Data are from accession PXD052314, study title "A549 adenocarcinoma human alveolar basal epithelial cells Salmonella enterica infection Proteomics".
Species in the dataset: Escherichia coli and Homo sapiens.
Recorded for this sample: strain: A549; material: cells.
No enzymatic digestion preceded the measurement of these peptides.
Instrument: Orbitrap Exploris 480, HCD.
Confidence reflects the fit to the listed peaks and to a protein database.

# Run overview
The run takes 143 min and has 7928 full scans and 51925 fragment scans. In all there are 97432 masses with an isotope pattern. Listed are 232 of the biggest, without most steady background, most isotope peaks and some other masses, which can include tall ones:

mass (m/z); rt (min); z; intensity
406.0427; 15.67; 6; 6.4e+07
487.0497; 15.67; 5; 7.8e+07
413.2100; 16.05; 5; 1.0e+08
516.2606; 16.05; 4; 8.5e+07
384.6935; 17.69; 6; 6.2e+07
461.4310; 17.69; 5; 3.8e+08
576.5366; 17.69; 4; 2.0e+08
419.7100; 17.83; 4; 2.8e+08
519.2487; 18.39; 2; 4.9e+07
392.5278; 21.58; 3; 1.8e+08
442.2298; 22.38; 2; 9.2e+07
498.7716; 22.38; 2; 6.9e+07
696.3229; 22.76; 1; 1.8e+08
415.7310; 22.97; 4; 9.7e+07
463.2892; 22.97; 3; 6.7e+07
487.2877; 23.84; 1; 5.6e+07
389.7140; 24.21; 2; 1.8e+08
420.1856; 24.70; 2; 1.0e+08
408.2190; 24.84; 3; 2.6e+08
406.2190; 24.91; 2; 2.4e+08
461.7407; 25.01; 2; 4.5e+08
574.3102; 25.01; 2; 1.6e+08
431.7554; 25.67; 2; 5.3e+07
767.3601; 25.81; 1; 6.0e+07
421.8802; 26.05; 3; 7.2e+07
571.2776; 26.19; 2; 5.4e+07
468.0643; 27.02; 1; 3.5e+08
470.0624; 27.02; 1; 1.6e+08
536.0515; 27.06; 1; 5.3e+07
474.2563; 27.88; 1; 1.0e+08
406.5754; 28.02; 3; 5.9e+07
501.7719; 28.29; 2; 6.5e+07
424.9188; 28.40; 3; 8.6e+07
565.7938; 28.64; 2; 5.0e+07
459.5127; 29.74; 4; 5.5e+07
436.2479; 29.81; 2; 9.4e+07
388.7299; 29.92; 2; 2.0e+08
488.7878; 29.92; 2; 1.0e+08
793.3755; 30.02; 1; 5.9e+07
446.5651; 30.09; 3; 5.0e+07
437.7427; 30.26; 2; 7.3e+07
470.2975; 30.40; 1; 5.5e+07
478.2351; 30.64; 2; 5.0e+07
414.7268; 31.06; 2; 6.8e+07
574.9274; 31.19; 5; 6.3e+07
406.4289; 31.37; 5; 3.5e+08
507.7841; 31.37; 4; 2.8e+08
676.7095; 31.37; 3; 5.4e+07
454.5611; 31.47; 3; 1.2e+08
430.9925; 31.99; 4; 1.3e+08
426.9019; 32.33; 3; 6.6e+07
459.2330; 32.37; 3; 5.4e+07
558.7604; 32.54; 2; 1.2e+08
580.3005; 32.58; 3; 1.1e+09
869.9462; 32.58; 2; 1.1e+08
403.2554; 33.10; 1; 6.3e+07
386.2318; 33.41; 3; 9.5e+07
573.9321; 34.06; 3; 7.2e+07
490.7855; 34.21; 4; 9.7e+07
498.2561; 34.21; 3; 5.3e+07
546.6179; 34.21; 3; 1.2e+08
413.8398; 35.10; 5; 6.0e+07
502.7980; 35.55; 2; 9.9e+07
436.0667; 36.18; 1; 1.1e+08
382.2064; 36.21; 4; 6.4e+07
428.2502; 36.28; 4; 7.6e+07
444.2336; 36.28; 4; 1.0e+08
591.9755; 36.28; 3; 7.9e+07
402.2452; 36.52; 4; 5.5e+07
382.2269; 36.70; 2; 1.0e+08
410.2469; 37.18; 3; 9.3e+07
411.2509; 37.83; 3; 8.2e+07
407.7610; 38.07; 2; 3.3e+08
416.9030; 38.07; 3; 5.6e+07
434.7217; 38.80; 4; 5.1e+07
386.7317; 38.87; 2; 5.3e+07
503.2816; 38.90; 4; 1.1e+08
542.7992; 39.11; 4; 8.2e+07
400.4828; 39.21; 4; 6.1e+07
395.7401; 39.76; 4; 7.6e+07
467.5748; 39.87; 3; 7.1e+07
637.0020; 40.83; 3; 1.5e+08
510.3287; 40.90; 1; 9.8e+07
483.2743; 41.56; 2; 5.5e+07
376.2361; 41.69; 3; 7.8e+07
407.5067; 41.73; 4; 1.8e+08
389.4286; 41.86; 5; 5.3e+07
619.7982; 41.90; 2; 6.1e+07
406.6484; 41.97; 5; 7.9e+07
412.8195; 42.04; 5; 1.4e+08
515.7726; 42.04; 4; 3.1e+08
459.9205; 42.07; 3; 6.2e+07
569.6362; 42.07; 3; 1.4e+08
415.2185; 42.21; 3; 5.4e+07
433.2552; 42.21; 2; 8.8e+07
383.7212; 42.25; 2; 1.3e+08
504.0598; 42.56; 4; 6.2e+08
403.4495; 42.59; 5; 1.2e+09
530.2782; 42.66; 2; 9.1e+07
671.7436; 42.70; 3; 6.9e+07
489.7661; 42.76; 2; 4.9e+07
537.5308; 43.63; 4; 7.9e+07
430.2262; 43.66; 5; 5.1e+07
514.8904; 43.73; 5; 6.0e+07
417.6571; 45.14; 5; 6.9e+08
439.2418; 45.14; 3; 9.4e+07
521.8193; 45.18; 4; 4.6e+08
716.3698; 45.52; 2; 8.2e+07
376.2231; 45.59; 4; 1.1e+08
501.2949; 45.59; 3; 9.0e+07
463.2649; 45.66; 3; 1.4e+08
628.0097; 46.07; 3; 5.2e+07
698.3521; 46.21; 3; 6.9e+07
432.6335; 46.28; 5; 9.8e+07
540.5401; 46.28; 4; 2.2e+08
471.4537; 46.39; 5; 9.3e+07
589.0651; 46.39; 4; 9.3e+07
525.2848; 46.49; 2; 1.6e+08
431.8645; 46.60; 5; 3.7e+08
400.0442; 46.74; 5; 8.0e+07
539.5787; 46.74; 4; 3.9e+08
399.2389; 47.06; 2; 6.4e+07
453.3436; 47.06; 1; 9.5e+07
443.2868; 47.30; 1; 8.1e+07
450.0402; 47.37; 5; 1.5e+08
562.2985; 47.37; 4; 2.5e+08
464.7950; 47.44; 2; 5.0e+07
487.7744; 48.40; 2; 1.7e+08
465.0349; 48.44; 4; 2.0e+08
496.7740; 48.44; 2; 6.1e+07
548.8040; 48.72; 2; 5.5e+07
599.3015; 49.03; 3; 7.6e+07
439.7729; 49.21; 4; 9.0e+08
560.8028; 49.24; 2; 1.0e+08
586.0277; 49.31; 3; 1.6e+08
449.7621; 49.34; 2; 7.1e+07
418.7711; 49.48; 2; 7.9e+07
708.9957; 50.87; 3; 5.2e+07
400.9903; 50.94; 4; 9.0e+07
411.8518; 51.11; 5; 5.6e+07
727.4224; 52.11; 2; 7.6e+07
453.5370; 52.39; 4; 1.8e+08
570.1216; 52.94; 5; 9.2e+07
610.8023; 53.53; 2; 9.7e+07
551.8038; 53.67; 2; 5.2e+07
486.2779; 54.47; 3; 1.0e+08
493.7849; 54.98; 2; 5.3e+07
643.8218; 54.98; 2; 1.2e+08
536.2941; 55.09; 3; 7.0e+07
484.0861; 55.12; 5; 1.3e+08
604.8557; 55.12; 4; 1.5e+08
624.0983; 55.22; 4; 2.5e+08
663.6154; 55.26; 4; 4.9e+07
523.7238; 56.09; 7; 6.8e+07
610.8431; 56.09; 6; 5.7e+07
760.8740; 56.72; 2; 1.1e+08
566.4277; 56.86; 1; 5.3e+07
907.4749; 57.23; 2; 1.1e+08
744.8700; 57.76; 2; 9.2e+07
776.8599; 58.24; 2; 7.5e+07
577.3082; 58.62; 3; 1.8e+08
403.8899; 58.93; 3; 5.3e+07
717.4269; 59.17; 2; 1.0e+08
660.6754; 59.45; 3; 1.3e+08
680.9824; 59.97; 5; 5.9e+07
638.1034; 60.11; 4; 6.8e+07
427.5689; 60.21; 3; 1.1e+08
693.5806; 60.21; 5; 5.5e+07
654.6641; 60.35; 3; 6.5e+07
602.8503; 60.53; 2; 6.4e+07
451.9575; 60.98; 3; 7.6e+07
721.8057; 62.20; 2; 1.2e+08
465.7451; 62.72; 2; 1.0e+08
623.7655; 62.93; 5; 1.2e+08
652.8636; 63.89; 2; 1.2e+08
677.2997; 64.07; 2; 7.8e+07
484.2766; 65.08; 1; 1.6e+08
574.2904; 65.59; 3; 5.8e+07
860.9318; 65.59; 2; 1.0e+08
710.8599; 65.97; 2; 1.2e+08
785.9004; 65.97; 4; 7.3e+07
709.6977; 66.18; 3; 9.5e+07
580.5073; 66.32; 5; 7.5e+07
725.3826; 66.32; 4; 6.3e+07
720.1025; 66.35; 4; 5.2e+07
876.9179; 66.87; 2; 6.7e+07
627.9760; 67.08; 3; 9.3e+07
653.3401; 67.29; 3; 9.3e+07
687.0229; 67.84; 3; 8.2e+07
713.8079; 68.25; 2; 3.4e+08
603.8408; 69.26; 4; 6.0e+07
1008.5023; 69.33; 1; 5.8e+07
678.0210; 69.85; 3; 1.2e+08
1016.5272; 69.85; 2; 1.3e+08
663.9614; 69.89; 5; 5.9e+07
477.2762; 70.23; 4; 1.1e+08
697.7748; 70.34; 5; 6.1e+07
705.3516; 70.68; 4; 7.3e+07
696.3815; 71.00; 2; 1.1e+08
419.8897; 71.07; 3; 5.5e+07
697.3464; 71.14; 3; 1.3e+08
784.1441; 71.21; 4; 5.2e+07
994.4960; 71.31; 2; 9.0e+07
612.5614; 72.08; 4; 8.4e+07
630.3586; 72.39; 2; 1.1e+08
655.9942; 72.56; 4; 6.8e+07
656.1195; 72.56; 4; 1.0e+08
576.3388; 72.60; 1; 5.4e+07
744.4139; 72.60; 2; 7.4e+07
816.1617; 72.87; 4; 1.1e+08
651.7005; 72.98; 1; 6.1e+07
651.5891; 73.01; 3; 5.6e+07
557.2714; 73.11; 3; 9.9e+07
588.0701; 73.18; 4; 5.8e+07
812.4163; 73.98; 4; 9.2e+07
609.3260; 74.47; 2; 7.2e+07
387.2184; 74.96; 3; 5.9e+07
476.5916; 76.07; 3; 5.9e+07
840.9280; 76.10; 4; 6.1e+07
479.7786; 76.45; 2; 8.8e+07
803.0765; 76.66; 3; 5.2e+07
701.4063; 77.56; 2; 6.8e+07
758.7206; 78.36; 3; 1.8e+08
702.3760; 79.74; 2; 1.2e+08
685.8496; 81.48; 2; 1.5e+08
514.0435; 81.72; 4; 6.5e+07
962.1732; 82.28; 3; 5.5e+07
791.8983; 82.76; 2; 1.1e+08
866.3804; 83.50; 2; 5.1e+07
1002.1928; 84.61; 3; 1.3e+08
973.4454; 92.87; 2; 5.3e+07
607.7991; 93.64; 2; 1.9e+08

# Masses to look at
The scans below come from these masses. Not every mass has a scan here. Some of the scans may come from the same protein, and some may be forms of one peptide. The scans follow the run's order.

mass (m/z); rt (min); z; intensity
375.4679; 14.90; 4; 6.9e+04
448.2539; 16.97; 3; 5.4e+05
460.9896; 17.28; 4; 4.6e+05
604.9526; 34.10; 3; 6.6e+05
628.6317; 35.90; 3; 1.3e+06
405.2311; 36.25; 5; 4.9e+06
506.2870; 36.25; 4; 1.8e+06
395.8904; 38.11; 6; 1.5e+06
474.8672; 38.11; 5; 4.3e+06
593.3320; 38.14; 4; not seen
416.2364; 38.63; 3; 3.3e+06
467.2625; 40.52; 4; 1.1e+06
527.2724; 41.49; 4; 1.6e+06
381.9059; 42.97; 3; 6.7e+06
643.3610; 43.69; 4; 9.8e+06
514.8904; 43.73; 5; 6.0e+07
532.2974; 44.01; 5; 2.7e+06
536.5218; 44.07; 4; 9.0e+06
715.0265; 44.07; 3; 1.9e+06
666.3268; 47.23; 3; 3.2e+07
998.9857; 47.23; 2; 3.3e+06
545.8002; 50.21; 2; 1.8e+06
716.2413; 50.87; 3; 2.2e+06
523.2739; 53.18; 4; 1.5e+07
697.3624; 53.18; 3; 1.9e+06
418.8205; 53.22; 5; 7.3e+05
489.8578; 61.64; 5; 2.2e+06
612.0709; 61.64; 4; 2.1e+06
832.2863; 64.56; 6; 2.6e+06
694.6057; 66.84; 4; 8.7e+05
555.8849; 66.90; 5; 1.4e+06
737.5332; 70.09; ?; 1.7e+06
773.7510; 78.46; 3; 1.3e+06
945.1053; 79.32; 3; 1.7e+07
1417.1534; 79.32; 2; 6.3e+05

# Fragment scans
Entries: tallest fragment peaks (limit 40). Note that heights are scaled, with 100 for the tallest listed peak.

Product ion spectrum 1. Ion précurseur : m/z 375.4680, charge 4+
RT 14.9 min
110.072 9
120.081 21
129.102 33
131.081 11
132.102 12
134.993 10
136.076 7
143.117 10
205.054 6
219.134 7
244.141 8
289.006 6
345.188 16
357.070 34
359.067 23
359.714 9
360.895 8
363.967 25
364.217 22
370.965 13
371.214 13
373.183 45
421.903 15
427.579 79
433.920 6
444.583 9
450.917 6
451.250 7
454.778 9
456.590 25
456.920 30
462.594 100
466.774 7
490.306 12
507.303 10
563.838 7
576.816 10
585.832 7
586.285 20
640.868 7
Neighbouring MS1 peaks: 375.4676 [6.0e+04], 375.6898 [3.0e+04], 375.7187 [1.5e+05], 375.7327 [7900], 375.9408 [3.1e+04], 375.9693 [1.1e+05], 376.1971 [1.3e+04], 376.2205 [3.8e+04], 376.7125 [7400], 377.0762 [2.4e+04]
Peak identities: y_1+ +L 132.102 | y_2+ +S 219.134 | y_8++ 490.306 | y_9++ +F 563.838 | b_2+ +RS 244.141 | b_3+ +E 373.183 | b_7++ 466.774 | b_9++ +YG 576.816 | b_10++ +K 640.868 | b_10+++ 427.579 | b_11+++ +S 456.590 | a_3+ 345.188 | prec-H2O++++ 370.965 | prec-NH3++++ 371.214 | immonium F 120.081 | immonium Y 136.076 | b_11+++ 13C 456.920
Potential peptides: {"RSEFKRKYGKSL": 0.99}
Protein: Annexin A2 (ANXA2, P07355) (or a close relative)

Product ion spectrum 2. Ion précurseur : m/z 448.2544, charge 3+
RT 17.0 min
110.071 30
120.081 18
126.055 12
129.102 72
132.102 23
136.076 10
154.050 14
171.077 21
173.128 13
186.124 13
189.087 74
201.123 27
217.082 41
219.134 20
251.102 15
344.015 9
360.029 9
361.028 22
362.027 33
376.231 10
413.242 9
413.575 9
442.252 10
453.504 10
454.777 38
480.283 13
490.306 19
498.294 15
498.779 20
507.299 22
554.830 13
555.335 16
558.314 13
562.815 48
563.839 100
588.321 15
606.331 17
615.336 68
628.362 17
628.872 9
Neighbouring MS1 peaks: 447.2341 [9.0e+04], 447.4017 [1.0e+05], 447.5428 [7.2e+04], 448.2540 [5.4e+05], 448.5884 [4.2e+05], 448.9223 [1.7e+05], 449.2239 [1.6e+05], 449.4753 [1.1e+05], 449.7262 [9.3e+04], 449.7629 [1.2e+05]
Compared with scan 1, this peptide measures about 156.10 Da lighter. Recurring here: scan 1's y_1+, y_2+, y_8++ and y_9++. Moved by the same mass, divided by the ion's charge: that scan's b_3+ to 217.082 (b_2+ here), b_10++ to 562.815 (b_9++ here).
Peak identities: y_1+ +L 132.102 | y_2+ +S 219.134 | y_8++ 490.306 | y_9++ +F 563.839 | y_9+++ 376.231 | y_10++ +E 628.362 | b_2+ +SE 217.082 | b_9++ 562.815 | b_10++ +S 606.331 | y_2-H2O+ 201.123 | y_9-H2O++ 554.830 | a_2+ 189.087 | prec-H2O+++ 442.252 | internal GK 186.124 | immonium F 120.081 | immonium Y 136.076 | y_9-H2O++ 13C 555.335
Potential peptides: {"SEFKRKYGKSL": 0.99}
Protein: Annexin A2 (ANXA2, P07355) (or a close relative)

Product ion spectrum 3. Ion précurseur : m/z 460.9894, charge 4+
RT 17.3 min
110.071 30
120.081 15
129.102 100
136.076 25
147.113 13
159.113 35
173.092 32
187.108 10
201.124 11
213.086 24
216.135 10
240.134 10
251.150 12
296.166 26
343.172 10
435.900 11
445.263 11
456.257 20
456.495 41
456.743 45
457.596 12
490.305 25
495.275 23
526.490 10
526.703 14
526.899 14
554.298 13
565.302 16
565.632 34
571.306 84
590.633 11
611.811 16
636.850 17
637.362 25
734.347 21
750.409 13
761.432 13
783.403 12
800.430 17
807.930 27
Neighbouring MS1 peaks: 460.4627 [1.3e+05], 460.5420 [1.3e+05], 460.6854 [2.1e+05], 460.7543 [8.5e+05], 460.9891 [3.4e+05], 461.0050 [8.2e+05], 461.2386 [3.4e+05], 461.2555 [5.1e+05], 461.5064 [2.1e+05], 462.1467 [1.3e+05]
Peak identities: y_1+ +K 147.113 | y_7+ 761.432 | y_8++ +K 445.263 | y_10++ +SM 554.298 | y_11++ +D 611.811 | y_15+++ 590.633 | b_3+ +ADR 343.172 | b_4+ +L 456.257 | b_6+ +YD 734.347 | y_1-H2O+ 129.102 | immonium Y 136.076
Potential peptides: {"ADRLYDSMKGKGTRDK": 0.99}
Protein: Annexin A2 (ANXA2, P07355)

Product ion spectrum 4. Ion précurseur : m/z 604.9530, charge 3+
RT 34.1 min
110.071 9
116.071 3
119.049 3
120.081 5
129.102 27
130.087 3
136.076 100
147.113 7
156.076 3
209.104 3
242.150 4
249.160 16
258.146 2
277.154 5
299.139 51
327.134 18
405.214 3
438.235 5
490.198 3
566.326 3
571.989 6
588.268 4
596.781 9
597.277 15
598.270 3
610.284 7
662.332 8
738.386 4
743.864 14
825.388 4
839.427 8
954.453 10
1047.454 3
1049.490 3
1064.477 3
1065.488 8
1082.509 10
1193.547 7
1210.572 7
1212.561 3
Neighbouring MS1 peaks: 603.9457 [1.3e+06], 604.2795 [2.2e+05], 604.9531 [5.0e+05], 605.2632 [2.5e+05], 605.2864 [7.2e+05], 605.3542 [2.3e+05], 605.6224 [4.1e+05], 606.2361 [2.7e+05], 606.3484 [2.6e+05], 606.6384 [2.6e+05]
Peak identities: y_1+ +K 147.113 | y_3+ +YQ 438.235 | y_5+ +GD 610.284 | y_6+ +K 738.386 | y_7+ +T 839.427 | y_8+ +D 954.453 | y_9+ +Q 1082.509 | y_10+ +Q 1210.572 | y_11++ +I 662.332 | y_12++ +Y 743.864 | y_13++ +Y 825.388 | b_2+ +YY 327.134 | b_3+ +Y 490.198 | y_1-H2O+ 129.102 | y_1-NH3+ 130.087 | y_2-NH3+ 258.146 | y_9-NH3+ 1065.488 | y_10-NH3+ 1193.547 | y_10-H2O++ 596.781 | y_10-NH3++ 597.277 | a_2+ 299.139 | internal IQ 242.150 | internal YI-CO 249.160 | internal YI 277.154 | internal YIQ 405.214 | immonium Y 136.076
Potential peptides: {"YYYIQQDTKGDYQK": 0.99}
Protein: Annexin A2 (ANXA2, P07355) (or a close relative)

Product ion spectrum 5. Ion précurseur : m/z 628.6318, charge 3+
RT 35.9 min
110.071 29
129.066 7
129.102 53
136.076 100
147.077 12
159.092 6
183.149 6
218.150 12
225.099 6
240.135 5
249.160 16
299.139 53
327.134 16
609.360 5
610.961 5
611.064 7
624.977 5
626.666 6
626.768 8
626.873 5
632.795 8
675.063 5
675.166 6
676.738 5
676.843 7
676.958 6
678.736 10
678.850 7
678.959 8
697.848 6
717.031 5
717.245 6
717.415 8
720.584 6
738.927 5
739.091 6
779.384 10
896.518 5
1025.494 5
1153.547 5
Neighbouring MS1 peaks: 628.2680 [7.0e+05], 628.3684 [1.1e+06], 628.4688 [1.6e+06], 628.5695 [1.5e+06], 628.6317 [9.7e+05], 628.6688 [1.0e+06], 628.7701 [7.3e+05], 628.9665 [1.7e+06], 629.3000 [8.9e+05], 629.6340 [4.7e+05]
Against scan 4, the neutral mass is about 71.04 Da heavier. Recurring here: that scan's b_2+. Shifted by that mass, divided by the ion's charge: that scan's y_1+ to 218.150 (y_2+ here), y_8+ to 1025.494 (y_9+ here), y_9+ to 1153.547 (y_10+ here), y_11++ to 697.848 (y_12++ here), y_12++ to 779.384 (y_13++ here).
Peak identities: y_2+ +KA 218.150 | y_9+ 1025.494 | y_10+ +Q 1153.547 | y_12++ +IQ 697.848 | y_13++ +Y 779.384 | b_2+ +YY 327.134 | y_11-NH3++ 632.795 | a_2+ 299.139 | immonium Y 136.076
Potential peptides: {"YYYIQQDTKGDYQKA": 0.90}
Protein: Annexin A2 (ANXA2, P07355) (or a close relative)

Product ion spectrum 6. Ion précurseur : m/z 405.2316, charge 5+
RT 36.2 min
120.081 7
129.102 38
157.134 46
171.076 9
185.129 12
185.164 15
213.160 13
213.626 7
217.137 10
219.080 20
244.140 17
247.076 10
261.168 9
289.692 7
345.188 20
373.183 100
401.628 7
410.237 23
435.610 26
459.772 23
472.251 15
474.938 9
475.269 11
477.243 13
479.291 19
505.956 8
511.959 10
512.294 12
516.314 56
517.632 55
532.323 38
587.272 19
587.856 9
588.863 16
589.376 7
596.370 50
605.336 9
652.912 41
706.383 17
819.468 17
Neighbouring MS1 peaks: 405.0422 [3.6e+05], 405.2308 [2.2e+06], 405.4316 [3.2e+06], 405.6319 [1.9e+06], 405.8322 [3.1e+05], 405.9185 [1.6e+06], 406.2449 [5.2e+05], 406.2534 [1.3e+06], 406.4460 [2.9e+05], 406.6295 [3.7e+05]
Peak identities: y_4++ 289.692 | y_8++ 532.323 | y_9++ +K 596.370 | y_10++ +L 652.912 | y_10+++ 435.610 | y_11+++ +M 479.291 | y_12+++ +D 517.632 | b_2+ +RS 244.140 | b_3+ +E 373.183 | b_4+ +V 472.251 | b_5+ +D 587.272 | b_10+++ 410.237 | y_1-H2O+ 129.102 | y_9-NH3++ 587.856 | a_3+ 345.188 | prec-H2O^5 401.628 | internal DM-CO 219.080 | internal DM 247.076 | immonium F 120.081
Potential peptides: {"RSEVDMLKIRSEFKRK": 0.99}
Protein: Annexin A2 (ANXA2, P07355) (or a close relative)

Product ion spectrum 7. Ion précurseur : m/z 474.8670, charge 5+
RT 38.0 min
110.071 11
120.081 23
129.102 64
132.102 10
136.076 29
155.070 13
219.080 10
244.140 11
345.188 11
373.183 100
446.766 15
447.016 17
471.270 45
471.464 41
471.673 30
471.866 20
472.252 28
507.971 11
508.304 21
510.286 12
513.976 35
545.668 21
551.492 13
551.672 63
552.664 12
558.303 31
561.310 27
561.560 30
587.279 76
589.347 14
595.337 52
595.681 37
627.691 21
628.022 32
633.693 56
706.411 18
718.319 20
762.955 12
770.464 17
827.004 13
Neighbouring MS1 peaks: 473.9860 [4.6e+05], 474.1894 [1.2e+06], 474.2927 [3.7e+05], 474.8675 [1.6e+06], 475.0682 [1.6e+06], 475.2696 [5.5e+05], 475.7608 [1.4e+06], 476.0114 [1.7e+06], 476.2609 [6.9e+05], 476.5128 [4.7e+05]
Relative to scan 6, this peptide measures about 348.18 Da heavier. The peaks in common include that scan's b_2+, b_3+, b_4+ and b_5+. Moved by the same mass, divided by the ion's charge: scan 6's y_8++ to 706.411 (y_11++ here), y_9++ to 770.464 (y_12++ here), y_10++ to 827.004 (y_13++ here), y_10+++ to 551.672 (y_13+++ here), y_12+++ to 633.693 (y_15+++ here).
Peak identities: y_11++ 706.411 | y_12++ +K 770.464 | y_12+++ 513.976 | y_13++ +L 827.004 | y_13+++ 551.672 | y_15+++ +DM 633.693 | b_2+ +RS 244.140 | b_3+ +E 373.183 | b_4+ +V 472.252 | b_5+ +D 587.279 | b_6+ +M 718.319 | y_1-H2O+ 129.102 | a_3+ 345.188 | prec-NH3^5 471.464 | immonium F 120.081 | immonium Y 136.076
Potential peptides: {"RSEVDMLKIRSEFKRKYGK": 0.90}
Protein: Annexin A2 (ANXA2, P07355) (or a close relative)

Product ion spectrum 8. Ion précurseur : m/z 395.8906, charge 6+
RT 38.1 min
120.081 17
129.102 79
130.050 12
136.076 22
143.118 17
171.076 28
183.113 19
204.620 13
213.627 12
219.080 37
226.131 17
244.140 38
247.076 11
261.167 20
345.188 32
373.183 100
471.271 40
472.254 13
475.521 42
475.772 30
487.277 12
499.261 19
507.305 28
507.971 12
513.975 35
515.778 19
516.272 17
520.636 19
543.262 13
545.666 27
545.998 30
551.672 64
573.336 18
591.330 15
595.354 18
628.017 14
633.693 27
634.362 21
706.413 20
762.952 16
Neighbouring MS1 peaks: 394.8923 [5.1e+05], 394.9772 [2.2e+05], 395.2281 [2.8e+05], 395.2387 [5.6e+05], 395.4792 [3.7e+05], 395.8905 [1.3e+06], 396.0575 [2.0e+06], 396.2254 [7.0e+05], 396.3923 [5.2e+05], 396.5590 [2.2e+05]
The same neutral mass as scan 7, in a different charge state and at about the same time. Recurring here: that scan's b_2+, b_3+, b_4+, y_11++, y_12+++, y_13+++ and y_15+++.
Peak identities: y_11++ 706.413 | y_12+++ +K 513.975 | y_13+++ +L 551.672 | y_14+++ +M 595.354 | y_15+++ +D 633.693 | b_2+ +RS 244.140 | b_3+ +E 373.183 | b_4+ +V 472.254 | y_1-H2O+ 129.102 | y_5-NH3+ 634.362 | b_2-H2O+ 226.131 | a_3+ 345.188 | internal DM-CO 219.080 | internal DM 247.076 | immonium F 120.081 | immonium Y 136.076
Potential peptides: {"RSEVDMLKIRSEFKRKYGK": 0.90}
Protein: Annexin A2 (ANXA2, P07355) (or a close relative)

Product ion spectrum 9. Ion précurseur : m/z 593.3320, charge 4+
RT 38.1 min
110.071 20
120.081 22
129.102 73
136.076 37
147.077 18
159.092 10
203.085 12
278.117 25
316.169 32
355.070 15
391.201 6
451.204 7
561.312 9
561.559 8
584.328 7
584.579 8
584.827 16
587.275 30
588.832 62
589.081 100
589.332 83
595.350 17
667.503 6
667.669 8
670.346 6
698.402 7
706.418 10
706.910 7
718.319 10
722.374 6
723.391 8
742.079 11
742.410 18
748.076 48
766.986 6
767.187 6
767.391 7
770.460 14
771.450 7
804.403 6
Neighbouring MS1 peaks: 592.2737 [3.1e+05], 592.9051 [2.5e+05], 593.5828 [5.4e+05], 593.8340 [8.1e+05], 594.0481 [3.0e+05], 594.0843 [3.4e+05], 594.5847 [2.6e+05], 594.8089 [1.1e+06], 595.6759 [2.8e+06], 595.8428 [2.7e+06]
Same neutral mass as scan 7, at another charge and at about the same time. Shared peaks include scan 7's b_5+, b_6+, y_11++ and y_12++.
Peak identities: y_11++ 706.418 | y_12++ +K 770.460 | y_14+++ +ML 595.350 | b_5+ 587.275 | b_6+ +M 718.319 | b_18+++ 742.079 | y_1-H2O+ 129.102 | prec-H2O++++ 588.832 | prec-NH3++++ 589.081 | internal EFKR 561.312 | immonium F 120.081 | immonium Y 136.076 | prec-NH3++++ 13C 589.332 | b_18+++ 13C 742.410
Potential peptides: {"RSEVDMLKIRSEFKRKYGK": 0.90}
Protein: Annexin A2 (ANXA2, P07355) (or a close relative)

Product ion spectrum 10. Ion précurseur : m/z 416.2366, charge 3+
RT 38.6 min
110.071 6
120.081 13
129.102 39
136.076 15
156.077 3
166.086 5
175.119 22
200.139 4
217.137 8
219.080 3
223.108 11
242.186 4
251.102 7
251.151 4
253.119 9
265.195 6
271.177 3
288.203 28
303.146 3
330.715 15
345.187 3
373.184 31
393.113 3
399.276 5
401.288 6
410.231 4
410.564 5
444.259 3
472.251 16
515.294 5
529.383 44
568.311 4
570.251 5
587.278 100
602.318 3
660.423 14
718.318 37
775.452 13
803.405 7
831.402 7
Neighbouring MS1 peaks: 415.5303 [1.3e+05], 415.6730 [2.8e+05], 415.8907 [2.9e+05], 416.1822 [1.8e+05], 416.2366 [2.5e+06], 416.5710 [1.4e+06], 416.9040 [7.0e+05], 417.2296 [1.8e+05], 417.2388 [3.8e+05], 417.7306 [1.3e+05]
Against scan 6, this peptide measures about 775.43 Da lighter. The peaks in common include that scan's b_3+, b_4+ and b_5+. Shifted by that mass, divided by the ion's charge: that scan's y_10++ to 265.195 (y_4++ here).
Peak identities: y_1+ +R 175.119 | y_2+ +I 288.203 | y_4+ +LK 529.383 | y_4++ 265.195 | y_5+ +M 660.423 | y_5++ 330.715 | y_6+ +D 775.452 | b_3+ +RSE 373.184 | b_4+ +V 472.251 | b_5+ +D 587.278 | b_6+ +M 718.318 | b_7+ +L 831.402 | y_2-NH3+ 271.177 | y_3-NH3+ 399.276 | y_3-NH3++ 200.139 | b_5-NH3+ 570.251 | a_3+ 345.187 | a_4+ 444.259 | a_7+ 803.405 | prec-H2O+++ 410.231 | prec-NH3+++ 410.564 | internal LK 242.186
Potential peptides: {"RSEVDMLKIR": 0.99}
Protein: Annexin A2 (ANXA2, P07355) (or a close relative)

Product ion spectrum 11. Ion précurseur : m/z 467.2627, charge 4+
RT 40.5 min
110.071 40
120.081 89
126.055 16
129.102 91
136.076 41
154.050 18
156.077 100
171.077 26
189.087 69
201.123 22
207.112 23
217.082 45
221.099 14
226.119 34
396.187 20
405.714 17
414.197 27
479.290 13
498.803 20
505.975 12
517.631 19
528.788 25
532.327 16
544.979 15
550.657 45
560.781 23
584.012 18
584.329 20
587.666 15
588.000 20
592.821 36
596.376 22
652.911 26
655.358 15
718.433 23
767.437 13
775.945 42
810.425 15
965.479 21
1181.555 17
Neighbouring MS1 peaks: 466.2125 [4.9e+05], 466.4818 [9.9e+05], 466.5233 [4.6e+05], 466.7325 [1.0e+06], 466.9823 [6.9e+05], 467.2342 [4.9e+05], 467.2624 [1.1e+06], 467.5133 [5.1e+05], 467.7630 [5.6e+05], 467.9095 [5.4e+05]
Compared with scan 6, the neutral mass is about 156.10 Da lighter. Shared peaks include that scan's y_8++, y_9++, y_10++, y_11+++ and y_12+++. Moved by the same mass: that scan's b_3+ to 217.082 (b_2+ here).
Peak identities: y_8++ 532.327 | y_9++ +K 596.376 | y_10++ +L 652.911 | y_11++ +M 718.433 | y_11+++ 479.290 | y_12++ +D 775.945 | y_12+++ 517.631 | y_13+++ +V 550.657 | b_2+ +SE 217.082 | y_1-H2O+ 129.102 | y_12-NH3++ 767.437 | a_2+ 189.087 | immonium F 120.081
Potential peptides: {"SEVDMLKIRSEFKRK": 0.90}
Protein: Annexin A2 (ANXA2, P07355) (or a close relative)

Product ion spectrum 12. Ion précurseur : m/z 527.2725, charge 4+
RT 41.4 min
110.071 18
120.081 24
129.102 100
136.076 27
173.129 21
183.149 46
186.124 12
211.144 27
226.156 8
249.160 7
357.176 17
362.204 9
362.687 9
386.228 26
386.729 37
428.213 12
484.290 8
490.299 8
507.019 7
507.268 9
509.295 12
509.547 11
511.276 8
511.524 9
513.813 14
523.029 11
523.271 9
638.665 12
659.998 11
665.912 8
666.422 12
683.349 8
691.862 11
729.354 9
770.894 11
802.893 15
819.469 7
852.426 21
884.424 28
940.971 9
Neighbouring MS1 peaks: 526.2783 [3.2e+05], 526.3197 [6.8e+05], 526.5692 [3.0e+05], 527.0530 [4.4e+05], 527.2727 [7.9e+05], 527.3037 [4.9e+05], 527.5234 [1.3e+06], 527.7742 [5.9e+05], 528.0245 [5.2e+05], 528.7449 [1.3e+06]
Peak identities: y_4+ 362.204 | y_5+ +K 490.299 | y_7++ +SM(+15.99) 362.687 | y_13++ 729.354 | y_14++ +F 802.893 | y_15++ +Y 884.424 | y_16++ +L 940.971 | y_17+++ +P 659.998 | b_2+ +KP 226.156 | b_11++ 691.862 | y_14-CH4SO++ 770.894 | y_15-CH4SO++ 852.426 | b_4-H2O+ 484.290 | b_11-NH3++ 683.349 | prec-CH4SO++++ 511.276 | immonium F 120.081 | immonium Y 136.076 | prec-CH4SO++++ 13C 511.524
Potential peptides: {"KPLYFADRLYDSM(+15.99)KGKGT": 0.90}
Protein: Annexin A2 (ANXA2, P07355)

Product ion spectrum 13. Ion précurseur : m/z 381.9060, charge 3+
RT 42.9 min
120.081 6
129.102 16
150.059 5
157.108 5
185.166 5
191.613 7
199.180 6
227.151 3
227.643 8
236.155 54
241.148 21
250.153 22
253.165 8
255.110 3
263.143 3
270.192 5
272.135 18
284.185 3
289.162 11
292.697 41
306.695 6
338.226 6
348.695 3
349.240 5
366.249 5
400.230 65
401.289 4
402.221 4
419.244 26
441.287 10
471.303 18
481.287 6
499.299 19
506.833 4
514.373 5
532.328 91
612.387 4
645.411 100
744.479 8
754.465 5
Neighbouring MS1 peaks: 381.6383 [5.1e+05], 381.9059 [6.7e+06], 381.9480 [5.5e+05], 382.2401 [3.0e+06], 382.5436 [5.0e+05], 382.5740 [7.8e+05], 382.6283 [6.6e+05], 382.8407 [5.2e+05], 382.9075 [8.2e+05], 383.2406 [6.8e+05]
Peak identities: y_1+ +M 150.059 | y_2+ +I 263.143 | y_3+ +R 419.244 | y_4+ +I 532.328 | y_5+ +L 645.411 | y_6+ +V 744.479 | b_2+ +RD 272.135 | b_3+ +K 400.230 | b_4+ +V 499.299 | b_4++ 250.153 | b_5+ +L 612.387 | b_5++ 306.695 | b_7++ +IR 441.287 | y_3-NH3+ 402.221 | b_2-NH3+ 255.110 | b_3-H2O++ 191.613 | b_4-H2O+ 481.287 | b_4-H2O++ 241.148 | a_4+ 471.303 | internal IR 270.192
Potential peptides: {"RDKVLIRIM": 0.99}
Protein: Annexin A2 (ANXA2, P07355) (or a close relative)

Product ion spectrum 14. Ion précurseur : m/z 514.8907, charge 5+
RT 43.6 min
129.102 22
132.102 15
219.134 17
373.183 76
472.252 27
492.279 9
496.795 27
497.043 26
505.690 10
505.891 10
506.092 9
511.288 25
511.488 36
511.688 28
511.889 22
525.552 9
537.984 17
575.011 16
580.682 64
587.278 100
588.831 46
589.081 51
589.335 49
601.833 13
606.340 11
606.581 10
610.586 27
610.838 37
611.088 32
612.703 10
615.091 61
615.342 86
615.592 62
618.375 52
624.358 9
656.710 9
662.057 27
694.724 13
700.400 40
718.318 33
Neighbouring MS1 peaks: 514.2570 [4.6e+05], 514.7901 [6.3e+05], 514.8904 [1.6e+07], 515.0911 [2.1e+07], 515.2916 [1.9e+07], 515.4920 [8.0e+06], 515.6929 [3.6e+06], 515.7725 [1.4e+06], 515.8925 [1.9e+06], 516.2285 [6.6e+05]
Compared with scan 8, this peptide measures about 200.12 Da heavier. Recurring here: scan 8's b_3+ and b_4+. Moved by the same mass, divided by the ion's charge: that scan's y_12+++ to 580.682 (y_14+++ here), y_13+++ to 618.375 (y_15+++ here), y_14+++ to 662.057 (y_16+++ here), y_15+++ to 700.400 (y_17+++ here).
Peak identities: y_1+ +L 132.102 | y_2+ +S 219.134 | y_13+++ 537.984 | y_14+++ +K 580.682 | y_15+++ +L 618.375 | y_16+++ +M 662.057 | y_17+++ +D 700.400 | b_3+ +RSE 373.183 | b_4+ +V 472.252 | b_5+ +D 587.278 | b_6+ +M 718.318 | prec-H2O^5 511.288 | prec-NH3^5 511.488 | prec-NH3^5 13C 511.688 | prec-NH3^5 13C2 511.889
Potential peptides: {"RSEVDMLKIRSEFKRKYGKSL": 0.90}
Protein: Annexin A2 (ANXA2, P07355) (or a close relative)

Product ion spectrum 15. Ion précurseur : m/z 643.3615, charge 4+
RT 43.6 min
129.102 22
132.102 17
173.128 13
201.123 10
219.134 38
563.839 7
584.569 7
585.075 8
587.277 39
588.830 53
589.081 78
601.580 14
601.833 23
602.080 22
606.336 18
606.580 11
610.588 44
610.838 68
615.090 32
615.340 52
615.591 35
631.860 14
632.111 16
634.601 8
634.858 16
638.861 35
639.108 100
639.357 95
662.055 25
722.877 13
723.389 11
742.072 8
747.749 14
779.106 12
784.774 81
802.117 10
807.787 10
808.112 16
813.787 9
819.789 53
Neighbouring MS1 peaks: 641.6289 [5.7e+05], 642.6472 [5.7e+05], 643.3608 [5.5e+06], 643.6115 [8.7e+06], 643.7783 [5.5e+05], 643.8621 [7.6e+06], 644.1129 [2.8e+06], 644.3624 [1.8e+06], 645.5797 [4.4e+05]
The same neutral mass as scan 14, at another charge and at about the same time. Shared peaks include that scan's b_5+, y_1+, y_2+ and y_16+++.
Peak identities: y_1+ +L 132.102 | y_2+ +S 219.134 | y_9++ 563.839 | y_16+++ 662.055 | b_5+ 587.277 | b_12++ 722.877 | b_18+++ 742.072 | b_19+++ +K 784.774 | b_20+++ +S 813.787 | y_2-H2O+ 201.123 | b_10-NH3++ 606.336 | prec-H2O++++ 638.861 | prec-NH3++++ 639.108 | prec-NH3++++ 13C 639.357
Potential peptides: {"RSEVDMLKIRSEFKRKYGKSL": 0.90}
Protein: Annexin A2 (ANXA2, P07355) (or a close relative)

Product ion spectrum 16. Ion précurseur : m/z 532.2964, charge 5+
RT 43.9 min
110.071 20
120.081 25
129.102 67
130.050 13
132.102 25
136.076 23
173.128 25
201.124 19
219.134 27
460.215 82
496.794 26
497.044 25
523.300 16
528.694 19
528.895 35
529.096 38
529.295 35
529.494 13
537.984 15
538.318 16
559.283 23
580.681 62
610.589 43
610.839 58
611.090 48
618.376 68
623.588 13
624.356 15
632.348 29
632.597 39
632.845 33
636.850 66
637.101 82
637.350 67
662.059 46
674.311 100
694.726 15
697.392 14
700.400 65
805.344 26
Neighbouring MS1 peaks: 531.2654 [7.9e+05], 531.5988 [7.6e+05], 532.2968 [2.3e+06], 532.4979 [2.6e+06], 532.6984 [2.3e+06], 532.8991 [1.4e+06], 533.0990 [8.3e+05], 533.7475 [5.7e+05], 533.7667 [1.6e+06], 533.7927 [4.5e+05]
Relative to scan 14, this peptide measures about 87.03 Da heavier. The peaks in common include that scan's y_1+, y_2+, y_13+++, y_14+++, y_15+++, y_16+++ and y_17+++. Moved by the same mass: scan 14's b_3+ to 460.215 (b_4+ here), b_4+ to 559.283 (b_5+ here), b_5+ to 674.311 (b_6+ here), b_6+ to 805.344 (b_7+ here).
Peak identities: y_1+ +L 132.102 | y_2+ +S 219.134 | y_13+++ 537.984 | y_14+++ +K 580.681 | y_15+++ +L 618.376 | y_16+++ +M 662.059 | y_17+++ +D 700.400 | b_4+ 460.215 | b_5+ +V 559.283 | b_6+ +D 674.311 | b_7+ +M 805.344 | y_2-H2O+ 201.124 | prec-H2O^5 528.694 | prec-NH3^5 528.895 | immonium F 120.081 | immonium Y 136.076 | prec-NH3^5 13C 529.096 | prec-NH3^5 13C2 529.295 | prec-NH3^5 13C3 529.494 | y_13+++ 13C 538.318
Potential peptides: {"SRSEVDMLKIRSEFKRKYGKSL": 0.90}
Protein: Annexin A2 (ANXA2, P07355) (or a close relative)

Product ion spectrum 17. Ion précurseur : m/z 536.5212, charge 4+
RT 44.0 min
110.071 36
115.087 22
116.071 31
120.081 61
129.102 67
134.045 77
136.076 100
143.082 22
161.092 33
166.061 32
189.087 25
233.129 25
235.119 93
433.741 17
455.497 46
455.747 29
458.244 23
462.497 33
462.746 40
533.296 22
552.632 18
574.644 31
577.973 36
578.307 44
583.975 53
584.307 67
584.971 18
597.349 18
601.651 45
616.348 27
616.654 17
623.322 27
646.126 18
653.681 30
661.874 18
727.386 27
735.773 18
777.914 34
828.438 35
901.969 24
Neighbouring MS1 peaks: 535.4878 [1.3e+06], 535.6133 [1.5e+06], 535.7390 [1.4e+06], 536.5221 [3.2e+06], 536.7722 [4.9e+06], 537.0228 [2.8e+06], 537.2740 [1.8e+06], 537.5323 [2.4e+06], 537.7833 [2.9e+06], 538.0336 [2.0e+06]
Peak identities: y_1+ +D 134.045 | b_2+ +PH 235.119 | b_14+++ 583.975 | b_4-H2O+ 458.244 | immonium H 110.071 | immonium F 120.081 | immonium Y 136.076 | b_14+++ 13C 584.307
Potential peptides: {"PHLQKVFDRYKSYSPYD": 0.60}
Protein: Annexin A2 (ANXA2, P07355) (or a close relative), if the peptide is right

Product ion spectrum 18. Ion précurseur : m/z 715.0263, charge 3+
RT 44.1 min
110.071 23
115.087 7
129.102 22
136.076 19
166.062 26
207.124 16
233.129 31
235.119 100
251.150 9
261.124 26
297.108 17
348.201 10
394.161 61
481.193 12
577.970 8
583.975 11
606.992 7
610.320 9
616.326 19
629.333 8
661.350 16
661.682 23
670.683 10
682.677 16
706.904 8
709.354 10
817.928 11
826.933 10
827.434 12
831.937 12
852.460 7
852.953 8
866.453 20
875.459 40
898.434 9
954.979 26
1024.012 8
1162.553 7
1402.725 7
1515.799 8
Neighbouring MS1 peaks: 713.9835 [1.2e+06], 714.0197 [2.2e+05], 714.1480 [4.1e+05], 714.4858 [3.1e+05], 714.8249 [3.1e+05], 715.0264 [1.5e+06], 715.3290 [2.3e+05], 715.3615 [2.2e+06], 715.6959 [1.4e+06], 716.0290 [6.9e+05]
Peak identities: y_2+ +YD 297.108 | y_3+ +P 394.161 | y_4+ +S 481.193 | y_14++ 898.434 | y_15++ +L 954.979 | y_16+++ +H 682.677 | b_2+ +PH 235.119 | b_3+ +L 348.201 | b_13++ 831.937 | b_14++ +S 875.459 | b_14-H2O++ 866.453 | a_2+ 207.124 | prec-NH3+++ 709.354 | internal PY-CO 233.129 | internal HL 251.150 | internal PY 261.124 | immonium H 110.071 | immonium Y 136.076
Potential peptides: {"PHLQKVFDRYKSYSPYD": 0.90}
Protein: Annexin A2 (ANXA2, P07355) (or a close relative)

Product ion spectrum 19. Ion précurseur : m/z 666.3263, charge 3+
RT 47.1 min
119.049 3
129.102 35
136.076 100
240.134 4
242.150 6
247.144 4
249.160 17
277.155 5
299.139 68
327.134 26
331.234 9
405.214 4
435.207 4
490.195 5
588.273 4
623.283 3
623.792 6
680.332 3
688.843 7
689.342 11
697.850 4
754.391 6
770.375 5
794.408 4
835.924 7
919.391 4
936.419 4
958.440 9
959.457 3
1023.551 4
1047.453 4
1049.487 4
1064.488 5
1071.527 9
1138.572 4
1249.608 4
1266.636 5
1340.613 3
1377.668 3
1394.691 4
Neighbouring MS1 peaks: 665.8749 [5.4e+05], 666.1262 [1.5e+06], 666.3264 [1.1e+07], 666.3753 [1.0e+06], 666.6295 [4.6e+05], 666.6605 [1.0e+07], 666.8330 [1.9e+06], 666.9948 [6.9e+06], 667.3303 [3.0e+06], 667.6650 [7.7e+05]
Relative to scan 5, this peptide measures about 113.08 Da heavier. Recurring here: scan 5's b_2+. Moved by the same mass, divided by the ion's charge: that scan's y_2+ to 331.234 (y_3+ here), y_9+ to 1138.572 (y_10+ here), y_10+ to 1266.636 (y_11+ here), y_12++ to 754.391 (y_13++ here), y_13++ to 835.924 (y_14++ here).
Peak identities: y_3+ +KAL 331.234 | y_7+ 794.408 | y_9+ +TK 1023.551 | y_10+ +D 1138.572 | y_11+ +Q 1266.636 | y_12+ +Q 1394.691 | y_12++ 697.850 | y_13++ +I 754.391 | y_14++ +Y 835.924 | b_2+ +YY 327.134 | b_3+ +Y 490.195 | y_11-NH3+ 1249.608 | y_12-NH3+ 1377.668 | y_12-H2O++ 688.843 | y_12-NH3++ 689.342 | a_2+ 299.139 | internal IQ 242.150 | internal YI-CO 249.160 | internal YI 277.155 | internal YIQ 405.214 | immonium Y 136.076
Potential peptides: {"YYYIQQDTKGDYQKAL": 0.99}
Protein: Annexin A2 (ANXA2, P07355) (or a close relative)

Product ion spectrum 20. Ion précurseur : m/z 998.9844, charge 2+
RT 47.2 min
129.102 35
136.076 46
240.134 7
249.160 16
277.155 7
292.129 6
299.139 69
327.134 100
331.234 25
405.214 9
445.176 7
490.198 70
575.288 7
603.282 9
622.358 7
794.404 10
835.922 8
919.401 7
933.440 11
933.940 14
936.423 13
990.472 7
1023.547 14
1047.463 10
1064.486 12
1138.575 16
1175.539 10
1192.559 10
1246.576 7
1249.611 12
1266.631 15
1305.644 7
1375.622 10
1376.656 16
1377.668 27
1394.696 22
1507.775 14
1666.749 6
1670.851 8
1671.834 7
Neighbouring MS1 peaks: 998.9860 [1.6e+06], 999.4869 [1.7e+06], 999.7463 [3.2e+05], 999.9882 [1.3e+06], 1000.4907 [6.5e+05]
The same neutral mass as scan 19, at another charge and at about the same time. Recurring here: scan 19's b_3+, y_3+, y_7+, y_9+, y_10+, y_11+, y_12+ and y_14++.
Peak identities: y_3+ +KAL 331.234 | y_5+ +YQ 622.358 | y_7+ +GD 794.404 | y_9+ +TK 1023.547 | y_10+ +D 1138.575 | y_11+ +Q 1266.631 | y_12+ +Q 1394.696 | y_13+ +I 1507.775 | y_14+ +Y 1670.851 | y_14++ 835.922 | b_2+ +YY 327.134 | b_3+ +Y 490.198 | b_4+ +I 603.282 | b_11+ 1375.622 | b_13+ +YQ 1666.749 | b_15++ +KA 933.440 | y_11-NH3+ 1249.611 | y_12-NH3+ 1377.668 | a_2+ 299.139 | a_4+ 575.288 | prec-NH3++ 990.472 | internal YI-CO 249.160 | internal YI 277.155 | internal YQ 292.129 | internal YIQ 405.214 | immonium Y 136.076 | b_15++ 13C 933.940
Potential peptides: {"YYYIQQDTKGDYQKAL": 0.99}
Protein: Annexin A2 (ANXA2, P07355) (or a close relative)

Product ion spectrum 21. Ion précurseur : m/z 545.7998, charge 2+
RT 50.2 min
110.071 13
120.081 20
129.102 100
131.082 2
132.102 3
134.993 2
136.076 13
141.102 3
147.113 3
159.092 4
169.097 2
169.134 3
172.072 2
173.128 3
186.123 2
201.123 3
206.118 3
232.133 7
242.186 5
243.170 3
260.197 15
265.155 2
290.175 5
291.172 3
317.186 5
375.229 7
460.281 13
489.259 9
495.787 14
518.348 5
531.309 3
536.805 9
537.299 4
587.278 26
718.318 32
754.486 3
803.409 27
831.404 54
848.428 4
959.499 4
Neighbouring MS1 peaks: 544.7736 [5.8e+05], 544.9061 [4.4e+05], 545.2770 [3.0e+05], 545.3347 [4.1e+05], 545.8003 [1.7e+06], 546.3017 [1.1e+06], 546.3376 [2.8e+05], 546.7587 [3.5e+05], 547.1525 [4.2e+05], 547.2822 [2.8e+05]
Against scan 10, this peptide measures about 156.10 Da lighter. The peaks in common include that scan's b_5+, b_6+ and b_7+. Moved by the same mass: scan 10's y_2+ to 132.102 (y_1+ here).
Peak identities: y_1+ +I 132.102 | y_2+ +K 260.197 | b_5+ 587.278 | b_6+ +M 718.318 | b_7+ +L 831.404 | b_8+ +K 959.499 | y_2-H2O+ 242.186 | y_2-NH3+ 243.170 | a_7+ 803.409
Potential peptides: {"RSEVDMLKI": 0.99}
Protein: Annexin A2 (ANXA2, P07355) (or a close relative)

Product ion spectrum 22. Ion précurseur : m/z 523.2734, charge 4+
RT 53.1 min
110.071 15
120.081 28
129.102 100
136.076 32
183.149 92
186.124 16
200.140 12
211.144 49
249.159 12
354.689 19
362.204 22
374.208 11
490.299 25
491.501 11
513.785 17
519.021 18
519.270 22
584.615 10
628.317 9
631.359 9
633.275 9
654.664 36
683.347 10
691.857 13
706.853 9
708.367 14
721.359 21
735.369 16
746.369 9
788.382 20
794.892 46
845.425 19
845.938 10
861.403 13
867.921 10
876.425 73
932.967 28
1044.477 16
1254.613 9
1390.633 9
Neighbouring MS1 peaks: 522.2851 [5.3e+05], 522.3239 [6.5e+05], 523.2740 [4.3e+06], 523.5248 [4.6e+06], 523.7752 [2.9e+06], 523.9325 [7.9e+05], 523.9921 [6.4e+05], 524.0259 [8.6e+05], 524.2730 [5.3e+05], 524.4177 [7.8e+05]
Compared with scan 12, the neutral mass is about 16.00 Da lighter. Recurring here: scan 12's b_11++, y_4+ and y_5+. Shifted by that mass, divided by the ion's charge: scan 12's y_7++ to 354.689, y_13++ to 721.359, y_14++ to 794.892, y_15++ to 876.425, y_16++ to 932.967.
Peak identities: y_4+ 362.204 | y_5+ +K 490.299 | y_7+ +SM 708.367 | y_7++ 354.689 | y_13++ 721.359 | y_14++ +F 794.892 | y_15++ +Y 876.425 | y_15+++ 584.615 | y_16++ +L 932.967 | y_17+++ +P 654.664 | b_11++ 691.857 | b_12++ +S 735.369 | b_5-H2O+ 631.359 | b_11-NH3++ 683.347 | prec-NH3++++ 519.021 | internal PL-CO 183.149 | internal KG 186.124 | internal PL 211.144 | internal PLY 374.208 | immonium F 120.081 | immonium Y 136.076 | prec-NH3++++ 13C 519.270
Potential peptides: {"KPLYFADRLYDSMKGKGT": 0.99}
Protein: Annexin A2 (ANXA2, P07355)

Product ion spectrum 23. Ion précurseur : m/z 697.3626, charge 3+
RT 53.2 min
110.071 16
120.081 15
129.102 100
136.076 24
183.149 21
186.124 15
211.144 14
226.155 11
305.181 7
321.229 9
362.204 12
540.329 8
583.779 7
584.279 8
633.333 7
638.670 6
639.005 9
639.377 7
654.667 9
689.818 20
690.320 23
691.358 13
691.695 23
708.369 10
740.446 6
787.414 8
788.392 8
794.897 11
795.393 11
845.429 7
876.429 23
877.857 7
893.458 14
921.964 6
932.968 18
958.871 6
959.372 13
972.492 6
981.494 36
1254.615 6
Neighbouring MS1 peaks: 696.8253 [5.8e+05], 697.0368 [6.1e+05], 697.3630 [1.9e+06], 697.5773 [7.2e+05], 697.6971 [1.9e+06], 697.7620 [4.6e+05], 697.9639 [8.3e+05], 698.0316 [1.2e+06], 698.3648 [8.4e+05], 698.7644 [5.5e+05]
Same neutral mass as scan 22, in a different charge state and at about the same time. Shared peaks include that scan's y_4+, y_7+, y_14++, y_15++, y_16++ and y_17+++.
Peak identities: y_3+ +KGT 305.181 | y_4+ +G 362.204 | y_7+ +SMK 708.369 | y_14++ 794.897 | y_15++ +Y 876.429 | y_16++ +L 932.968 | y_17++ +P 981.494 | y_17+++ 654.667 | b_2+ +KP 226.155 | b_15++ 893.458 | y_17-H2O++ 972.492 | b_3-H2O+ 321.229 | prec-H2O+++ 691.358 | prec-NH3+++ 691.695 | immonium F 120.081 | immonium Y 136.076 | y_14++ 13C 795.393
Potential peptides: {"KPLYFADRLYDSMKGKGT": 0.90}
Protein: Annexin A2 (ANXA2, P07355)

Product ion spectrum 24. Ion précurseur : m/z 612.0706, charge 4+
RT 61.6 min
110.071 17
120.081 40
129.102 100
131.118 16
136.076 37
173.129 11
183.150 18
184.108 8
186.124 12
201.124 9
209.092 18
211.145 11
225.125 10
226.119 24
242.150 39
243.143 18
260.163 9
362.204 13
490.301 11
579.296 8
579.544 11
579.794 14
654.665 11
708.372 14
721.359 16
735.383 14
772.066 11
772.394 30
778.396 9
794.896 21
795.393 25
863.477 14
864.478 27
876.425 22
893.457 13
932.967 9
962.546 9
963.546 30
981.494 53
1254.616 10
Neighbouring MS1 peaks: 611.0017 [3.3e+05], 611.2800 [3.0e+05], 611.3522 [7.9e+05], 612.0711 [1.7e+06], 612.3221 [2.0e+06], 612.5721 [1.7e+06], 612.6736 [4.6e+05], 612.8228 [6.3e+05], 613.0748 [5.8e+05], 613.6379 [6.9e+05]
Compared with scan 23, this peptide measures about 355.19 Da heavier. Shared peaks include that scan's y_4+, y_7+, y_14++, y_15++, y_16++, y_17++ and y_17+++.
Peak identities: y_4+ 362.204 | y_5+ +K 490.301 | y_7+ +SM 708.372 | y_13++ 721.359 | y_14++ +F 794.896 | y_15++ +Y 876.425 | y_16++ +L 932.967 | y_17++ +P 981.494 | y_17+++ 654.665 | y_19+++ +NK 735.383 | b_2+ +IQ 242.150 | b_2-NH3+ 225.125 | immonium F 120.081 | immonium Y 136.076 | y_14++ 13C 795.393
Potential peptides: {"IQNKPLYFADRLYDSMKGKGT": 0.90}
Protein: Annexin A2 (ANXA2, P07355)

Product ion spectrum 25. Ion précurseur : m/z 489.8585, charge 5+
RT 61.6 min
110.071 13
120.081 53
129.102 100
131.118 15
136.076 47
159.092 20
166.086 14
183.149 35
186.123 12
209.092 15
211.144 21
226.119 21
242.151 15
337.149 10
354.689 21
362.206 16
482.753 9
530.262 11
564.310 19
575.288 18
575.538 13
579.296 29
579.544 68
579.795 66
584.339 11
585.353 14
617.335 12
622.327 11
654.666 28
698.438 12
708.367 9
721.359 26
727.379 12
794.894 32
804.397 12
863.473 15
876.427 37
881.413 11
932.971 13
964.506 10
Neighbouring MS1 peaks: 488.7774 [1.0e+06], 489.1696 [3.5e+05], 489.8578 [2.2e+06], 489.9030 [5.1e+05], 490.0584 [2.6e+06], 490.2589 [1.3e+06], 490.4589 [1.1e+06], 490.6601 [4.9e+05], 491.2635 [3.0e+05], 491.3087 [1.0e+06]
The same neutral mass as scan 24, in a different charge state and at about the same time. The peaks in common include scan 24's b_2+, y_4+, y_7+, y_13++, y_14++, y_15++, y_16++ and y_17+++.
Peak identities: y_4+ 362.206 | y_7+ +SMK 708.367 | y_7++ 354.689 | y_13++ 721.359 | y_14++ +F 794.894 | y_14+++ 530.262 | y_15++ +Y 876.427 | y_16++ +L 932.971 | y_17+++ +P 654.666 | b_2+ +IQ 242.151 | b_5-NH3+ 564.310 | immonium F 120.081 | immonium Y 136.076
Potential peptides: {"IQNKPLYFADRLYDSMKGKGT": 0.90}
Protein: Annexin A2 (ANXA2, P07355)

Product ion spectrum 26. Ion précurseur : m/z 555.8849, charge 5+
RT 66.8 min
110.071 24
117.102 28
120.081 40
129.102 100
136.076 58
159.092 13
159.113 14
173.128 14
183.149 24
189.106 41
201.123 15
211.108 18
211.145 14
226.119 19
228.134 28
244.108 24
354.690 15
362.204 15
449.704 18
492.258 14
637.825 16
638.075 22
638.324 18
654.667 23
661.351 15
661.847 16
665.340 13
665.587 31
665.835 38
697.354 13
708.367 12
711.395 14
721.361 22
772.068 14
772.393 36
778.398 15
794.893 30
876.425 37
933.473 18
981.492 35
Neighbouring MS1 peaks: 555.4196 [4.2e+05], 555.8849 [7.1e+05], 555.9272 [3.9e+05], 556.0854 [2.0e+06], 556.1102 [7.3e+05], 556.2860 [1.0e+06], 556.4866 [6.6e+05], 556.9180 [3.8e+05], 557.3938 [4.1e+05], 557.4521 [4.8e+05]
Compared with scan 25, the neutral mass is about 330.13 Da heavier. Shared peaks include that scan's y_4+, y_7+, y_7++, y_13++, y_14++, y_15++ and y_17+++.
Peak identities: y_4+ 362.204 | y_7+ +SMK 708.367 | y_7++ 354.690 | y_13++ 721.361 | y_14++ +F 794.893 | y_15++ +Y 876.425 | y_17++ +PL 981.492 | y_17+++ 654.667 | b_2+ +VQ 228.134 | b_2-NH3+ 211.108 | immonium F 120.081 | immonium Y 136.076
Potential peptides: {"VQCIQNKPLYFADRLYDSMKGKGT": 0.90}
Protein: Annexin A2 (ANXA2, P07355)

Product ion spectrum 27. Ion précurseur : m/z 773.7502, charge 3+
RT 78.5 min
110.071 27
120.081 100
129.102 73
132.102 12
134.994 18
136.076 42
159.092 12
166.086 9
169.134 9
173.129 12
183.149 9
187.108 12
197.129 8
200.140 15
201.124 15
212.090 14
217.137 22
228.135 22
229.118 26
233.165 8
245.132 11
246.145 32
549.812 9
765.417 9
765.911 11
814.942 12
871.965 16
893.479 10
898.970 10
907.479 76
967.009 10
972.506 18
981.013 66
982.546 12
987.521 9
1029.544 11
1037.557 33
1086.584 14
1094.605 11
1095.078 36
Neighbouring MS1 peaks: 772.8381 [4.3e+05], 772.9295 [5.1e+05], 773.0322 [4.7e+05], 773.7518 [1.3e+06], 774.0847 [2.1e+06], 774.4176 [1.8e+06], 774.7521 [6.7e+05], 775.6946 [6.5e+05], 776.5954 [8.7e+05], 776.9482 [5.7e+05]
Peak identities: y_1+ +L 132.102 | y_2+ +N 246.145 | y_19++ 1094.605 | b_2+ +ML 245.132 | b_14++ 814.942 | b_15++ +N 871.965 | b_16++ +A 907.479 | b_17++ +F 981.013 | b_18++ +L 1037.557 | y_2-H2O+ 228.135 | y_2-NH3+ 229.118 | y_18-NH3++ 1029.544 | b_16-NH3++ 898.970 | b_17-NH3++ 972.506 | a_2+ 217.137 | internal SI-CO 173.129 | internal SI 201.124 | immonium F 120.081
Potential peptides: {"MLESIRKEVKGDLENAFLNL": 0.99}
Protein: Annexin A2 (ANXA2, P07355) (or a close relative)

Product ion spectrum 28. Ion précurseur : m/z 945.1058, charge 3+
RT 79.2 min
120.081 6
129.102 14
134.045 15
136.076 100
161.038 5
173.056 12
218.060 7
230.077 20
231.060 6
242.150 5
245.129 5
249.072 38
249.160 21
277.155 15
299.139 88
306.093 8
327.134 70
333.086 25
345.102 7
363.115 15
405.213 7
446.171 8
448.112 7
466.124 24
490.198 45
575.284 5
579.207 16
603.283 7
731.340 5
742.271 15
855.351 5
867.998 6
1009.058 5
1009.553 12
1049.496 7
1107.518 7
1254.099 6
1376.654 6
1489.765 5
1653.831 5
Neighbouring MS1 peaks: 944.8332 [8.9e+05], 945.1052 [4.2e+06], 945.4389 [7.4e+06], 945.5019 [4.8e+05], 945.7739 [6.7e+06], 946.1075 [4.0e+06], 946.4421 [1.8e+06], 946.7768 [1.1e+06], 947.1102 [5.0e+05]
Relative to scan 19, this peptide measures about 836.34 Da heavier. Shared peaks include scan 19's b_2+ and b_3+. Moved by the same mass, divided by the ion's charge: that scan's y_14++ to 1254.099 (y_22++ here).
Peak identities: y_1+ +D 134.045 | y_2+ +D 249.072 | y_3+ +G 306.093 | y_4+ +G 363.115 | y_5+ +C 466.124 | y_6+ +L 579.207 | y_7+ +Y 742.271 | y_8+ +L 855.351 | y_22++ 1254.099 | b_2+ +YY 327.134 | b_3+ +Y 490.198 | b_4+ +I 603.283 | b_5+ +Q 731.340 | y_2-H2O+ 231.060 | y_4-H2O+ 345.102 | y_5-H2O+ 448.112 | y_11-H2O++ 575.284 | a_2+ 299.139 | internal CG 161.038 | internal GD 173.056 | internal CGG 218.060 | internal GGD 230.077 | internal IQ 242.150 | internal YI-CO 249.160 | internal YI 277.155 | internal CGGD 333.086 | internal YIQ 405.213 | immonium Y 136.076
Potential peptides: {"YYYIQQDTKGDYQKALLYLCGGDD": 0.99}
Protein: Annexin A2 (ANXA2, P07355) (or a close relative)

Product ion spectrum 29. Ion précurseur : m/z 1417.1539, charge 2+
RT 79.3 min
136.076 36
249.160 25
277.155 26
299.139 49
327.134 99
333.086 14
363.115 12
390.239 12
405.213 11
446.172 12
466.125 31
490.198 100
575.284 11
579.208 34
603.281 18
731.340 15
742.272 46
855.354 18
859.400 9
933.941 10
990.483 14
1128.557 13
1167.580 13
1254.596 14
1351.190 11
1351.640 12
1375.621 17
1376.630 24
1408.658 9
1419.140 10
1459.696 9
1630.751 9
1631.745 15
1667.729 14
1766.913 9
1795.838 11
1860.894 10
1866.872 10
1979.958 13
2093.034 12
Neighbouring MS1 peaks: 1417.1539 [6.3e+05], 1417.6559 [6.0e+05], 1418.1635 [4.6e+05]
Same neutral mass as scan 28, in a different charge state and at about the same time. Recurring here: that scan's b_3+, b_4+, b_5+, y_4+, y_5+, y_6+, y_7+ and y_8+.
Peak identities: y_4+ 363.115 | y_5+ +C 466.125 | y_6+ +L 579.208 | y_7+ +Y 742.272 | y_8+ +L 855.354 | y_11+ +KAL 1167.580 | y_15+ 1630.751 | b_2+ +YY 327.134 | b_3+ +Y 490.198 | b_4+ +I 603.281 | b_5+ +Q 731.340 | b_6+ +Q 859.400 | b_11+ 1375.621 | a_2+ 299.139 | a_4+ 575.284 | internal YI-CO 249.160 | internal YI 277.155 | internal CGGD 333.086 | internal LLY 390.239 | internal YIQ 405.213 | immonium Y 136.076 | b_11+ 13C 1376.630 | y_15+ 13C 1631.745
Potential peptides: {"YYYIQQDTKGDYQKALLYLCGGDD": 0.99}
Protein: Annexin A2 (ANXA2, P07355) (or a close relative)

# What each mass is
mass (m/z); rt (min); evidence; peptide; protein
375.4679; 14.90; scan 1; RSEFKRKYGKSL; ANXA2 (or a close relative)
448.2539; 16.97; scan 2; SEFKRKYGKSL; ANXA2 (or a close relative)
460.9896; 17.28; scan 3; ADRLYDSMKGKGTRDK; ANXA2
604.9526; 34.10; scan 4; YYYIQQDTKGDYQK; ANXA2 (or a close relative)
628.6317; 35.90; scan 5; YYYIQQDTKGDYQKA; ANXA2 (or a close relative)
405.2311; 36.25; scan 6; RSEVDMLKIRSEFKRK; ANXA2 (or a close relative)
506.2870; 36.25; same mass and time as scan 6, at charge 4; RSEVDMLKIRSEFKRK; ANXA2 (or a close relative)
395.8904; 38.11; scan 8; RSEVDMLKIRSEFKRKYGK; ANXA2 (or a close relative)
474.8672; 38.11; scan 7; RSEVDMLKIRSEFKRKYGK; ANXA2 (or a close relative)
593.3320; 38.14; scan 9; RSEVDMLKIRSEFKRKYGK; ANXA2 (or a close relative)
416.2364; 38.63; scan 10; RSEVDMLKIR; ANXA2 (or a close relative)
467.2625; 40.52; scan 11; SEVDMLKIRSEFKRK; ANXA2 (or a close relative)
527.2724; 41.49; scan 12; KPLYFADRLYDSM(+15.99)KGKGT; ANXA2
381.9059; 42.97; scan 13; RDKVLIRIM; ANXA2 (or a close relative)
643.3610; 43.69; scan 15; RSEVDMLKIRSEFKRKYGKSL; ANXA2 (or a close relative)
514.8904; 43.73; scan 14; RSEVDMLKIRSEFKRKYGKSL; ANXA2 (or a close relative)
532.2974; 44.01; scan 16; SRSEVDMLKIRSEFKRKYGKSL; ANXA2 (or a close relative)
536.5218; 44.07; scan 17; PHLQKVFDRYKSYSPYD (uncertain); ANXA2 (or a close relative), if the peptide is right
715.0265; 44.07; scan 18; PHLQKVFDRYKSYSPYD; ANXA2 (or a close relative)
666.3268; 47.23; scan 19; YYYIQQDTKGDYQKAL; ANXA2 (or a close relative)
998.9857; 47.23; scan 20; YYYIQQDTKGDYQKAL; ANXA2 (or a close relative)
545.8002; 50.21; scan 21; RSEVDMLKI; ANXA2 (or a close relative)
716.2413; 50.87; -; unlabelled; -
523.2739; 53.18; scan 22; KPLYFADRLYDSMKGKGT; ANXA2
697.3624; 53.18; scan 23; KPLYFADRLYDSMKGKGT; ANXA2
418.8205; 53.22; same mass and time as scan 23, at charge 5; KPLYFADRLYDSMKGKGT; ANXA2
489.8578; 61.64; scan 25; IQNKPLYFADRLYDSMKGKGT; ANXA2
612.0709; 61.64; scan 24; IQNKPLYFADRLYDSMKGKGT; ANXA2
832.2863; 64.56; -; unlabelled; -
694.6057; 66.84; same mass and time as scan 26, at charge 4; VQCIQNKPLYFADRLYDSMKGKGT; ANXA2
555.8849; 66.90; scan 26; VQCIQNKPLYFADRLYDSMKGKGT; ANXA2
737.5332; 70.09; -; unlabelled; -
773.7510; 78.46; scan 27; MLESIRKEVKGDLENAFLNL; ANXA2 (or a close relative)
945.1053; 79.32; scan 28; YYYIQQDTKGDYQKALLYLCGGDD; ANXA2 (or a close relative)
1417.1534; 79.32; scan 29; YYYIQQDTKGDYQKALLYLCGGDD; ANXA2 (or a close relative)

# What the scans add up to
- Scans 1, 2, 3, 4, 5, 6, 7, 8, 9, 10, 11, 12, 13, 14, 15, 16, 18, 19, 20, 21, 22, 23, 24, 25, 26, 27, 28 and 29: 20 peptides of Annexin A2 (ANXA2, P07355). These scans cover residues 223-292 and 294-339 of its 339 residues. 16 of the peptides could also come from a close relative. Scan 17 may belong here too.